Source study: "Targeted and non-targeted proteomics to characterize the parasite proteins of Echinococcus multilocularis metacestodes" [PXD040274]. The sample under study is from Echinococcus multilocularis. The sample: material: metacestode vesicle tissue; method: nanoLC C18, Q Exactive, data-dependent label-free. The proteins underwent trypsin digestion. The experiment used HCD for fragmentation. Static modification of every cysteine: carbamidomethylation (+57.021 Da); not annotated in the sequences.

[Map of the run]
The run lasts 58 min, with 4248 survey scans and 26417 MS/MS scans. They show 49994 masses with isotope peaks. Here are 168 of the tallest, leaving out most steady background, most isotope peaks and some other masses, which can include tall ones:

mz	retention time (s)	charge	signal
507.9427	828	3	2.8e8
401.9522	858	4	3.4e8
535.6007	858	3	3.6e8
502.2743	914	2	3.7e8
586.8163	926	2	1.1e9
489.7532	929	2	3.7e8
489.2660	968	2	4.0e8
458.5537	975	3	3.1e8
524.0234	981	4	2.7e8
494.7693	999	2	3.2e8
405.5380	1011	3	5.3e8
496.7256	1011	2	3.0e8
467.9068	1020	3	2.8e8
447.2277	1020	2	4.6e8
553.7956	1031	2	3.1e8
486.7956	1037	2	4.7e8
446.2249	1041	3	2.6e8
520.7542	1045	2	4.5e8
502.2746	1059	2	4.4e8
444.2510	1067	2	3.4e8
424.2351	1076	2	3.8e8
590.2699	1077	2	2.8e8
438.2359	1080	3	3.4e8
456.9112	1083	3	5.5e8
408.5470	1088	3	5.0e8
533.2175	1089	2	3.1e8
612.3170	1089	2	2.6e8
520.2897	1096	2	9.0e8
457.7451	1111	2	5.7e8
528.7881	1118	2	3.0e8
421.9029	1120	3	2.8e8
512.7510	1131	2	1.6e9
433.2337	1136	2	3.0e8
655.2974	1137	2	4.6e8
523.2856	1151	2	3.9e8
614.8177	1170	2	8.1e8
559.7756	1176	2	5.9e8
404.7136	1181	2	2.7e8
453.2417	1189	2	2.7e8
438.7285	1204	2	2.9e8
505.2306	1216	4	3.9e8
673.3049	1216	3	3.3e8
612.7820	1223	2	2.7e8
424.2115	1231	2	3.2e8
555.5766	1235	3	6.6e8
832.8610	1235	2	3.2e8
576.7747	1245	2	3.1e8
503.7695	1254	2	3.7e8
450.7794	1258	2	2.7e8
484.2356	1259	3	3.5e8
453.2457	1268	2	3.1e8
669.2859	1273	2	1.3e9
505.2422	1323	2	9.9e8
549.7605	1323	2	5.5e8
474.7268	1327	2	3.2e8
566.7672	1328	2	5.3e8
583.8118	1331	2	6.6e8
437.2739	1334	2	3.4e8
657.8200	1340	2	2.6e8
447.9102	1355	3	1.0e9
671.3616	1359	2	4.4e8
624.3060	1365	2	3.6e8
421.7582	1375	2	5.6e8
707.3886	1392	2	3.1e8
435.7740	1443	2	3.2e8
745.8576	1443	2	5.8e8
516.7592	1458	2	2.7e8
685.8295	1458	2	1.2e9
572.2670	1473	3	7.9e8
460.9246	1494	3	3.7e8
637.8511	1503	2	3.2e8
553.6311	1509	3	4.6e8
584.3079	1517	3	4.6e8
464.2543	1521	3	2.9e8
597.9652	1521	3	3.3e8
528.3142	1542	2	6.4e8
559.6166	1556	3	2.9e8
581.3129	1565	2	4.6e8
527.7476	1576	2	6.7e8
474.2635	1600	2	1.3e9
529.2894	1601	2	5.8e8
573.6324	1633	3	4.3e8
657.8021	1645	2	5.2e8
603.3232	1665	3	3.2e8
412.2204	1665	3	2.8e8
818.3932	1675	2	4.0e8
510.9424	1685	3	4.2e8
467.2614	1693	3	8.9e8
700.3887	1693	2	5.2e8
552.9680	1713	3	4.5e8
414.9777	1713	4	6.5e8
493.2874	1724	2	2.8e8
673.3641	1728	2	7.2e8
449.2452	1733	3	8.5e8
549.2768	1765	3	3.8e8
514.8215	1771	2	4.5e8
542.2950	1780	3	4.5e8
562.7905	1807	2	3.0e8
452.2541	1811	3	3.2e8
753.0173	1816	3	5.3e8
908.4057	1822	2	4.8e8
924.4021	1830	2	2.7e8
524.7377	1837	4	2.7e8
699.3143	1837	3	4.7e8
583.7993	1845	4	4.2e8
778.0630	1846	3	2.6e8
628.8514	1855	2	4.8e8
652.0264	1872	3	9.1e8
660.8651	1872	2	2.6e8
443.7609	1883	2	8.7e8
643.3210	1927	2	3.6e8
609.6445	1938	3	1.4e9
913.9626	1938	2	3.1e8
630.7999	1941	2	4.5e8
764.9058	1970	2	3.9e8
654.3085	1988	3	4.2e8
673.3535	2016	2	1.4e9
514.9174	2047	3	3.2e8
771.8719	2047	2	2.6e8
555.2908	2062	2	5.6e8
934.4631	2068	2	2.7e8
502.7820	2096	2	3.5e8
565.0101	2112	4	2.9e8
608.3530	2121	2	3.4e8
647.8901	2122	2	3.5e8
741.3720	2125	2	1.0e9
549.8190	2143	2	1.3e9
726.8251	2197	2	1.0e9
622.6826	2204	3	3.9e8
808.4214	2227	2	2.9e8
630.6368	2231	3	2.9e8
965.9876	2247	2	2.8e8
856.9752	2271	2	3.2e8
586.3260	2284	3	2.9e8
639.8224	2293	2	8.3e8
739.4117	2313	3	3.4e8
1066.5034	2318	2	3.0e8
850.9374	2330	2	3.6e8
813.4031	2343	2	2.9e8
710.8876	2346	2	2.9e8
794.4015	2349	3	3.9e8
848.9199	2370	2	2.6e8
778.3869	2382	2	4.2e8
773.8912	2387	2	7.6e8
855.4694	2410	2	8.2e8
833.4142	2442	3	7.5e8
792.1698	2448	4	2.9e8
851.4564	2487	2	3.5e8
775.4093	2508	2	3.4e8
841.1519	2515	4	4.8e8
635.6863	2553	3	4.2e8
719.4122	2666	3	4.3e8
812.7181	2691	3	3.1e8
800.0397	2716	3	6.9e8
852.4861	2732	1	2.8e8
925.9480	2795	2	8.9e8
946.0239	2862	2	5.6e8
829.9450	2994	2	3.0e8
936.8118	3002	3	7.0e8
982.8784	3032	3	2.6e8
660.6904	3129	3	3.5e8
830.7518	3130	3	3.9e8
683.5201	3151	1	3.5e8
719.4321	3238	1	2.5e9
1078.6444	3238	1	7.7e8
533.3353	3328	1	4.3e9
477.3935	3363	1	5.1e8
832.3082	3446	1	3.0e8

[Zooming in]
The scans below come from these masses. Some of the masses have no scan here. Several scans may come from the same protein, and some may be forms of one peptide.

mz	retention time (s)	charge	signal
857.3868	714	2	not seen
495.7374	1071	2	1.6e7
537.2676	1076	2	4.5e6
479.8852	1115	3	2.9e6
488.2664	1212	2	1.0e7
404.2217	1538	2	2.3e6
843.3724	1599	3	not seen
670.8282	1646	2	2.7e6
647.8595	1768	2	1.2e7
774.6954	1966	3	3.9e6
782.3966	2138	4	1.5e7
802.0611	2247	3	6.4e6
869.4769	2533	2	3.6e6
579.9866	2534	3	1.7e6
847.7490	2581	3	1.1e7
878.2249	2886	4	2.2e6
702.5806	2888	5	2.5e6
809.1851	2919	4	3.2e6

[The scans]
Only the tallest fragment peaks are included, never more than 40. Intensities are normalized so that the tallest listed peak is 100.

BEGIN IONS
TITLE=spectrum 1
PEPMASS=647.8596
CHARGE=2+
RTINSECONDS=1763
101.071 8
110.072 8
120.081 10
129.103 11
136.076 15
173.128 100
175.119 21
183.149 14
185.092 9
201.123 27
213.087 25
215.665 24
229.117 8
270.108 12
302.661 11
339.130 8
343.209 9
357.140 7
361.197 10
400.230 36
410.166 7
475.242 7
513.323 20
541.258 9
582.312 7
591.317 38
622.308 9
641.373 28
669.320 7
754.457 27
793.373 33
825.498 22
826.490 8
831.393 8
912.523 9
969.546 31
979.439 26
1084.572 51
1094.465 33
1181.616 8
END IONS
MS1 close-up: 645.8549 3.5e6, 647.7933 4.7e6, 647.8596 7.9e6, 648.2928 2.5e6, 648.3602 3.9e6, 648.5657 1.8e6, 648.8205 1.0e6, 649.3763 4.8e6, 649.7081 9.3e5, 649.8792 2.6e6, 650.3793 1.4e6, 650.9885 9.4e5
Candidates:
1. LPDGSALQIGPAR - 0.99
Interpreted peaks:
- 101.07: imm(Q)
- 175.12: y1
- 183.15: a2
- 185.09: internal PD-CO
- 213.09: internal PD
- 270.11: internal PDG
- 343.21: y3
- 357.14: internal PDGS
- 400.23: y4
- 541.26: b6
- 582.31: y12-H2O^2
- 591.32: y12^2
- 641.37: y6
- 754.46: y7
- 825.50: y8
- 912.52: y9
- 969.55: y10
- 1084.57: y11
- 1181.62: y12

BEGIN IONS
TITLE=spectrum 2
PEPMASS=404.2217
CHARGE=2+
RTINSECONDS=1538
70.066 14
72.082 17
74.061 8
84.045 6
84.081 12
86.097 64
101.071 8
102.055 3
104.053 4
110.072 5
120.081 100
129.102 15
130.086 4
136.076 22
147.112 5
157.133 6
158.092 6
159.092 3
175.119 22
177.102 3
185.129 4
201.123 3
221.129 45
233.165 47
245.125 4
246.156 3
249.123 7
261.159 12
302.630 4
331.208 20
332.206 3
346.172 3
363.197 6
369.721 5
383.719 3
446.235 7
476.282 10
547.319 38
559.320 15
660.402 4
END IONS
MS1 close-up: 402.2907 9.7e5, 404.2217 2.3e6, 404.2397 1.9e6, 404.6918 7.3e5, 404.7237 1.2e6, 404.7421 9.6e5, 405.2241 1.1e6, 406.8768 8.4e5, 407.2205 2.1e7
Candidates:
1. TFLDGVR - 0.98
Interpreted peaks:
- 72.08: imm(V)
- 74.06: a1
- 86.10: imm(L/I)
- 120.08: imm(F)
- 158.09: y1-NH3
- 175.12: y1
- 221.13: a2
- 249.12: b2
- 331.21: y3
- 446.24: y4
- 559.32: y5
Probably mixed in: FLALTSR, charge 2, m/z 404.24; its peaks: b2 261.16, y3 363.20, y4 476.28, y5 547.32, y6 660.40

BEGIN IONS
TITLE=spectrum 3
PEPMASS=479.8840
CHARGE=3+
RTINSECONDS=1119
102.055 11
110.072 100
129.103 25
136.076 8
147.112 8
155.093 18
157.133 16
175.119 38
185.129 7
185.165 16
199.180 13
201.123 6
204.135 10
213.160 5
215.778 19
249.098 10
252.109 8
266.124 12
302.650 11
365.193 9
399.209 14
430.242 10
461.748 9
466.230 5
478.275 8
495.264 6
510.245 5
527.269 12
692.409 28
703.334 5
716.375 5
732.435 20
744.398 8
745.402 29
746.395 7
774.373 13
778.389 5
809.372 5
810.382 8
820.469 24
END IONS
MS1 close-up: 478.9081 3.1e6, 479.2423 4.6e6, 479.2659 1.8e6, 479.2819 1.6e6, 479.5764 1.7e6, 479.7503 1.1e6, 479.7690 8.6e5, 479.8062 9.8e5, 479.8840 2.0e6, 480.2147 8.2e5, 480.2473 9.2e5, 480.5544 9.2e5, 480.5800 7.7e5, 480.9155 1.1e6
Candidates:
1. EATNDEPWGPHGK - 0.60
Interpreted peaks:
- 102.06: a1
- 110.07: imm(H)
- 129.10: y1-H2O
- 147.11: y1
- 204.14: y2
- 495.26: y5
- 778.39: y7
Probably mixed in: HNLLESDVQSHR, charge 3, m/z 478.91; its peaks: y1 175.12, b2 252.11, b3 365.19, y3 399.21, b4 478.28, y4 527.27

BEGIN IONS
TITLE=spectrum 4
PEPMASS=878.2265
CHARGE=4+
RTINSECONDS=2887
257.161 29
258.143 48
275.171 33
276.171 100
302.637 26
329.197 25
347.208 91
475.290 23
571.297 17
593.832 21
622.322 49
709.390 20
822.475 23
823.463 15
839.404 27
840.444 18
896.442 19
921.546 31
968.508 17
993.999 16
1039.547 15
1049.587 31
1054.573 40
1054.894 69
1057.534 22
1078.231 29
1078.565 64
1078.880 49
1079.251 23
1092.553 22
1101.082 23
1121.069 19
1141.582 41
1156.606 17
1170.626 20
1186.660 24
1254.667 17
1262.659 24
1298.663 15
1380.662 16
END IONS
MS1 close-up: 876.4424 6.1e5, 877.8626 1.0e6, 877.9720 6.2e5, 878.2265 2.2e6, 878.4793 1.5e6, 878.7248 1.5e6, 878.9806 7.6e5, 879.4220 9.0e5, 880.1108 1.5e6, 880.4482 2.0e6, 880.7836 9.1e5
Candidates:
1. FKAPELLFRPDLIGEEYFGVHQVLAYSIQK with an M+2 precursor - 0.90
Interpreted peaks:
- 257.16: y2-H2O
- 258.14: y2-NH3
- 275.17: y2
- 276.17: b2
- 329.20: b3-H2O
- 347.21: b3
- 475.29: y4
- 593.83: y10^2
- 709.39: y6
- 822.48: y7
- 921.55: y8
- 1049.59: y9
- 1054.57: y27^3
- 1078.23: y28^3
- 1078.57: b28^3
- 1186.66: y10

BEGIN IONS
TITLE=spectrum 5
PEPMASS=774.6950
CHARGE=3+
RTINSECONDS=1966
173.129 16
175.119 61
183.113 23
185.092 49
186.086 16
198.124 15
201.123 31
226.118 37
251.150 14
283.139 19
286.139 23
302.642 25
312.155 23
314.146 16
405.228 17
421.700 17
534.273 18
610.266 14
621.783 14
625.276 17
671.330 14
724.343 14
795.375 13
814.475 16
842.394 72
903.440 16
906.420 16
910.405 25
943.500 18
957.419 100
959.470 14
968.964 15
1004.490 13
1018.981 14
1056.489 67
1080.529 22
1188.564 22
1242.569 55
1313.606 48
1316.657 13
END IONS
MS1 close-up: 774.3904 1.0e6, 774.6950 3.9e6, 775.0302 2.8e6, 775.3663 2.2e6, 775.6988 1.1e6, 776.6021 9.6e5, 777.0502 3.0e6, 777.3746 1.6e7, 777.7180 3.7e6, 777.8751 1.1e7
Candidates:
1. SPTPQGPMNVAWVDGNHEMVR - 0.99
Interpreted peaks:
- 175.12: y1
- 185.09: b2
- 186.09: internal QG
- 198.12: internal PQ-CO
- 226.12: internal PQ
- 283.14: internal PQG
- 286.14: b3
- 405.23: y3
- 421.70: y7^2
- 534.27: y4
- 621.78: y10^2
- 625.28: internal PQGPMN
- 671.33: y5
- 842.39: y7
- 906.42: y16^2
- 910.41: b9
- 957.42: y8
- 1018.98: y18^2
- 1056.49: y9
- 1242.57: y10
- 1313.61: y11

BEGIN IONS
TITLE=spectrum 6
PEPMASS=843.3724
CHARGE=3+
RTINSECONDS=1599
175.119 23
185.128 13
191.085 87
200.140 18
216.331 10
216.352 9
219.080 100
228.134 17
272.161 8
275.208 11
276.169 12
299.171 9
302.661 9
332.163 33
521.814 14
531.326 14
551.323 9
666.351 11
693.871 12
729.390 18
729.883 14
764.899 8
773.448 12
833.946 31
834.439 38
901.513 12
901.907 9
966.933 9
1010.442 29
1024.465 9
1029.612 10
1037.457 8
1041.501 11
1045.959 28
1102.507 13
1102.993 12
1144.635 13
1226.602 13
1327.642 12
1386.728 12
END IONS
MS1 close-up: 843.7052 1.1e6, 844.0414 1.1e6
Candidates: no confident match
Several fragments fit a peptide of similar m/z: NLANQDKQEIAALTR, charge 2, m/z 842.95; its peaks: y1 175.12, b2 228.13, y2 276.17, b3 299.17, y5 531.33, y7 773.45, y8 901.51, b9 1041.50, y10 1144.64, y12 1386.73

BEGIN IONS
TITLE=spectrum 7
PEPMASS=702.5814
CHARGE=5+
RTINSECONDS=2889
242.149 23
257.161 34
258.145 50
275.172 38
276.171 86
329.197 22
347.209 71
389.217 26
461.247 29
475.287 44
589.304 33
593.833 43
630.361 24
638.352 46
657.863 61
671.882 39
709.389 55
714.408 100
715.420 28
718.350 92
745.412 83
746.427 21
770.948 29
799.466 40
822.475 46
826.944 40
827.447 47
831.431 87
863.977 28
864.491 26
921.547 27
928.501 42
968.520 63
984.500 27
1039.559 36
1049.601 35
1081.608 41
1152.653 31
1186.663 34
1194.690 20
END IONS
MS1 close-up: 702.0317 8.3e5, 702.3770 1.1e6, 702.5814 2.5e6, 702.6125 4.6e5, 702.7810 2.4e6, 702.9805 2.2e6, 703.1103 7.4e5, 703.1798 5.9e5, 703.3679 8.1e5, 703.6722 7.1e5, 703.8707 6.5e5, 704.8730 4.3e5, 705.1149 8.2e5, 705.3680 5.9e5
Candidates:
1. FKAPELLFRPDLIGEEYFGVHQVLAYSIQK with an M+1 precursor - 0.99
Interpreted peaks:
- 242.15: internal IQ
- 257.16: y2-H2O
- 258.15: y2-NH3
- 275.17: y2
- 276.17: b2
- 329.20: b3-H2O
- 347.21: b3
- 475.29: y4
- 593.83: y10^2
- 638.35: y5
- 657.86: b11^2
- 671.88: y12^2
- 709.39: y6
- 714.41: b12^2
- 745.41: y13^2
- 770.95: b13^2
- 799.47: b7
- 822.48: y7
- 826.94: y14^2
- 827.45: y14^2 isotope
- 863.98: b15^2
- 921.55: y8
- 928.50: b16^2
- 984.50: y17^2
- 1049.60: y9
- 1186.66: y10

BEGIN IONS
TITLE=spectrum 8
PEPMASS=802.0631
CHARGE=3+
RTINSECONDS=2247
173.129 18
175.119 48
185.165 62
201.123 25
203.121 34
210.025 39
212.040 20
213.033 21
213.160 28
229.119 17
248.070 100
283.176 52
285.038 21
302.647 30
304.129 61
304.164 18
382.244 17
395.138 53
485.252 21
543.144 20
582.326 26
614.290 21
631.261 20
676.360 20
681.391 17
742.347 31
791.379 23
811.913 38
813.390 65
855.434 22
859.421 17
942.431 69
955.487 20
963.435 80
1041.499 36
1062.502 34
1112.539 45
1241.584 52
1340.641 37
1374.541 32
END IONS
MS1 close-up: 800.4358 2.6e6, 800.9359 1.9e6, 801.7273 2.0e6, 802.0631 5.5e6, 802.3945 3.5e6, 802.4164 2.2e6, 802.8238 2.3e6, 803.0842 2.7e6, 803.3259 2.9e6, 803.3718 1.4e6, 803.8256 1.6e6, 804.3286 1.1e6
Candidates:
1. SCFVSLSPGKVEAVEAQEFYR with an M+1 precursor - 0.99
Interpreted peaks:
- 173.13: internal SL-CO
- 175.12: y1
- 201.12: internal SL
- 229.12: internal VE
- 248.07: b2
- 283.18: internal PGK
- 382.24: internal PGKV
- 395.14: b3
- 485.25: y3
- 582.33: internal PGKVEA
- 614.29: y4
- 742.35: y5
- 811.91: y14^2
- 813.39: y6
- 855.43: y15^2
- 942.43: y7
- 955.49: y17^2
- 1041.50: y8
- 1112.54: y9
- 1241.58: y10
- 1340.64: y11

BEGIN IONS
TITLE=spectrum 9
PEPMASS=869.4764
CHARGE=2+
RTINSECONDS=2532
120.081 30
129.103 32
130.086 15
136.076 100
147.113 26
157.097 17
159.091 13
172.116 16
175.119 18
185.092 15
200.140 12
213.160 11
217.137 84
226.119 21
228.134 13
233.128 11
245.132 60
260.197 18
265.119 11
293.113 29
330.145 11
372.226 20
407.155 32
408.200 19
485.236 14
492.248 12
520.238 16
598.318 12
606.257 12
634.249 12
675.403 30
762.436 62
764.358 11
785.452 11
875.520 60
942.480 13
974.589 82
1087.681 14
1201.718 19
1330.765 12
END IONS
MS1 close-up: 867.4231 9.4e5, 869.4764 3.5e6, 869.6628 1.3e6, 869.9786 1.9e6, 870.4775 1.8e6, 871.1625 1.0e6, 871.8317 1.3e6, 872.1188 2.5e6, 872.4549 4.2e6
Candidates:
1. MLYENIVLSGGSTLLK - 0.99
Interpreted peaks:
- 129.10: y1-H2O
- 130.09: y1-NH3
- 136.08: imm(Y)
- 147.11: y1
- 200.14: internal NI-CO
- 213.16: internal IV
- 217.14: a2
- 228.13: internal NI
- 245.13: b2
- 260.20: y2
- 265.12: internal YE-CO
- 293.11: internal YE
- 407.16: internal YEN
- 408.20: b3
- 520.24: internal LYEN
- 634.25: b5-NH3
- 675.40: y7
- 762.44: y8
- 764.36: b6
- 875.52: y9
- 974.59: y10
- 1087.68: y11
- 1201.72: y12
- 1330.77: y13

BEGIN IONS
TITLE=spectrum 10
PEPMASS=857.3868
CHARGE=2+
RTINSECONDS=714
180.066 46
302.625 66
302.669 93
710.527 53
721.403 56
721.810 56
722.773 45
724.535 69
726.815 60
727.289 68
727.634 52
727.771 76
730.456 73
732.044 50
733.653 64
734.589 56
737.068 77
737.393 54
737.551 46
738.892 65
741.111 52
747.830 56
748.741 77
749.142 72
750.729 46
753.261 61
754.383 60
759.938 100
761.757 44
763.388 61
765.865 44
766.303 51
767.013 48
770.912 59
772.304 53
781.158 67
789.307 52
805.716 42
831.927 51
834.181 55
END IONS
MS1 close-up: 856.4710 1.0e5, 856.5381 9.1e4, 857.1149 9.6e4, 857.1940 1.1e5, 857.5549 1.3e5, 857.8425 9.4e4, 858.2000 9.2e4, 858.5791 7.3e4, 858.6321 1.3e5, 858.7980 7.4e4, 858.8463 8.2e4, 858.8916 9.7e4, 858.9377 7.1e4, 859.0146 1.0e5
Candidates:
1. CTQM(ox)TRCIAWSQR - 0.60
Interpreted peaks: nothing assigned

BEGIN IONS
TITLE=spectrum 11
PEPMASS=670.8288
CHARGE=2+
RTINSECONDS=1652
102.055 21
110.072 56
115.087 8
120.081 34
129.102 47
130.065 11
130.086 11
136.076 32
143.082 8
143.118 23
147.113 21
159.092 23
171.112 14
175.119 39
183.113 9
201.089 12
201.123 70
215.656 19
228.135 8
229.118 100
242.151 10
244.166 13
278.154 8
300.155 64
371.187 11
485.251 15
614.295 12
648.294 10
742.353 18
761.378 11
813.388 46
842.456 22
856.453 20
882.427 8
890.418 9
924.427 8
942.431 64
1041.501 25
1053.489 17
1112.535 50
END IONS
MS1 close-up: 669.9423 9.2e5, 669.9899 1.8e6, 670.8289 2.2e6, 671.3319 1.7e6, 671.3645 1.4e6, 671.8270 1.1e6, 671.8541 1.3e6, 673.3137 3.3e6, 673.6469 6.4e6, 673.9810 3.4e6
Candidates:
1. VEAVEAQEFYR - 0.99
Interpreted peaks:
- 102.06: imm(E)
- 120.08: imm(F)
- 136.08: imm(Y)
- 143.12: internal AV-CO
- 171.11: internal AV
- 175.12: y1
- 201.12: a2
- 229.12: b2
- 300.16: b3
- 485.25: y3
- 614.30: y4
- 742.35: y5
- 813.39: y6
- 924.43: y7-H2O
- 942.43: y7
- 1041.50: y8
- 1112.54: y9

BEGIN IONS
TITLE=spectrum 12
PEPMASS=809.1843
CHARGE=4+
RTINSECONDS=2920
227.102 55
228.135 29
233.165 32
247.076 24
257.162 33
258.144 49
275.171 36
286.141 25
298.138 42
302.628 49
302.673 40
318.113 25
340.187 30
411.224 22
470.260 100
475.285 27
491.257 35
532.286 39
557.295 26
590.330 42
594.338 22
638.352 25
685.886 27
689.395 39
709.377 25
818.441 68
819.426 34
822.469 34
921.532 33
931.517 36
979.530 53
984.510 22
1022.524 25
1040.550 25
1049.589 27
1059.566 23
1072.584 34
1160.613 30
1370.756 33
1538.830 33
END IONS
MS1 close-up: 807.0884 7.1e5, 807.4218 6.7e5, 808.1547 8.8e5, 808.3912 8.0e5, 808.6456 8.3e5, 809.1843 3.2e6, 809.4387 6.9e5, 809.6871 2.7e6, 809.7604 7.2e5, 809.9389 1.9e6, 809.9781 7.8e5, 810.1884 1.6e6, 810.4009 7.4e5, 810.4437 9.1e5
Candidates:
1. APELLFRPDLIGEEYFGVHQVLAYSIQK with an M+1 precursor - 0.90
Interpreted peaks:
- 257.16: y2-H2O
- 258.14: y2-NH3
- 275.17: y2
- 298.14: b3
- 340.19: internal PEL
- 411.22: b4
- 475.29: y4
- 638.35: y5
- 709.38: y6
- 818.44: y14-NH3^2
- 822.47: y7
- 921.53: y8
- 984.51: y17^2
- 1022.52: b9-NH3
- 1049.59: y9

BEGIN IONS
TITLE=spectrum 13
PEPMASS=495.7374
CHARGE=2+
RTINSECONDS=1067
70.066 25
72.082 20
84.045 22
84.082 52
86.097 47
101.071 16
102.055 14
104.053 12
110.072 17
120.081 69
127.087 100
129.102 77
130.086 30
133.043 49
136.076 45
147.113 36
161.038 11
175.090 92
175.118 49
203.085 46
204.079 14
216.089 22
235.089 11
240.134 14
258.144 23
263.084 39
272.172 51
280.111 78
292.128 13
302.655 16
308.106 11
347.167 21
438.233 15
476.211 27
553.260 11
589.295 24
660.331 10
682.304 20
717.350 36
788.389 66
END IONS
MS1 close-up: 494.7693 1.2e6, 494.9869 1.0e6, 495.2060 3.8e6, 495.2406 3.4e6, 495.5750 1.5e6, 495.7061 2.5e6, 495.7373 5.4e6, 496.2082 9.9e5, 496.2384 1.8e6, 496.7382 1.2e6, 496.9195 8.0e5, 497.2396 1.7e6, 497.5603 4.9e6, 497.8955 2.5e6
Candidates:
1. AMAGAIEGDR - 0.99
Interpreted peaks:
- 84.05: imm(E-H2O)
- 86.10: imm(L/I)
- 102.06: imm(E)
- 104.05: imm(M)
- 175.09: a2
- 175.12: y1
- 203.09: b2
- 347.17: y3
- 476.21: y4
- 589.30: y5
- 660.33: y6
- 717.35: y7
- 788.39: y8

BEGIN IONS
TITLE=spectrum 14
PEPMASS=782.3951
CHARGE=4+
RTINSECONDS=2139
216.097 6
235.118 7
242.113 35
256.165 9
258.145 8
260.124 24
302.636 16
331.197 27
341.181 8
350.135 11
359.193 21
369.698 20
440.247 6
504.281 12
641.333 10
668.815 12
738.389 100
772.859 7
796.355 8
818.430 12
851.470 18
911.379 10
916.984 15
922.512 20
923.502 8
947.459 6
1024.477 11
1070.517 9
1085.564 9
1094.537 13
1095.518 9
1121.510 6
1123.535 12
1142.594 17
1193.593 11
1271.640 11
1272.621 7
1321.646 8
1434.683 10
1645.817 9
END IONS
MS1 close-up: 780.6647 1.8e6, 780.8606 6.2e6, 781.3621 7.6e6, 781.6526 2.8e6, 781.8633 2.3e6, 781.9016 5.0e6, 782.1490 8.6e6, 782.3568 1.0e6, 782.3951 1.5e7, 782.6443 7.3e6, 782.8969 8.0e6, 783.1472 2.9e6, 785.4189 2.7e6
Candidates:
1. TTGVVLDSGDGVTHAAPIYEGYALPHSIER with an M+1 precursor - 0.90
Interpreted peaks:
- 235.12: internal PH
- 242.11: b3-H2O
- 256.17: internal GVV
- 258.15: internal TGV
- 260.12: b3
- 331.20: a4
- 341.18: b4-H2O
- 350.14: internal YEG
- 359.19: b4
- 369.70: y6^2
- 440.25: b5-H2O
- 504.28: y4
- 641.33: y5
- 738.39: y6
- 851.47: y7
- 922.51: y8
- 1085.56: y9
- 1142.59: y10
- 1271.64: y11
- 1321.65: b14-H2O
- 1434.68: y12

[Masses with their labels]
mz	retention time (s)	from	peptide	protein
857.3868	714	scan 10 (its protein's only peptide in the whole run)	CTQM(ox)TRCIAWSQR (uncertain)	Uncharacterized protein (A0A068XUQ4), if the peptide is right (rests on one peptide)
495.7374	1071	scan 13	AMAGAIEGDR	Beta centractin (A0A068YIV9)
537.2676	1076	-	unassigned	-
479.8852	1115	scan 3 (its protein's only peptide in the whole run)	EATNDEPWGPHGK (uncertain)	Clathrin interactor 1 (A0A087VYV0), if the peptide is right (rests on one peptide)
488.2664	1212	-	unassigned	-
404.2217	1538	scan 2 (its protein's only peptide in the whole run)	TFLDGVR	N-acyl-aliphatic-L-amino acid amidohydrolase (A0A068YAL0) (rests on one peptide)
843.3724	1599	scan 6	unassigned	-
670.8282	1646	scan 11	VEAVEAQEFYR	Beta centractin (A0A068YIV9)
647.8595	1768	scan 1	LPDGSALQIGPAR	Beta centractin (A0A068YIV9)
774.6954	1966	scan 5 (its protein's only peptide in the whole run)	SPTPQGPMNVAWVDGNHEMVR	39S ribosomal protein L37 mitochondrial (A0A068YB16) (rests on one peptide)
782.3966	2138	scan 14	TTGVVLDSGDGVTHAAPIYEGYALPHSIER with an M+1 precursor	Beta centractin (A0A068YIV9)
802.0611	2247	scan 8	SCFVSLSPGKVEAVEAQEFYR with an M+1 precursor	Beta centractin (A0A068YIV9)
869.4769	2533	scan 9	MLYENIVLSGGSTLLK	Beta centractin (A0A068YIV9)
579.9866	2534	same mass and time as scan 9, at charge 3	MLYENIVLSGGSTLLK	Beta centractin (A0A068YIV9)
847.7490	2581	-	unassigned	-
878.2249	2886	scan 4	FKAPELLFRPDLIGEEYFGVHQVLAYSIQK with an M+2 precursor	Beta centractin (A0A068YIV9)
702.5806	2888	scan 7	FKAPELLFRPDLIGEEYFGVHQVLAYSIQK with an M+1 precursor	Beta centractin (A0A068YIV9)
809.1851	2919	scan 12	APELLFRPDLIGEEYFGVHQVLAYSIQK with an M+1 precursor	Beta centractin (A0A068YIV9)

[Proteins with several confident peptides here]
- Scans 1, 4, 7, 8, 9, 11, 12, 13 and 14: 8 peptides of Beta centractin (EmuJ_000994000, A0A068YIV9). These scans cover residues 45-54, 151-180, 219-282 and 290-305 of its 395 residues.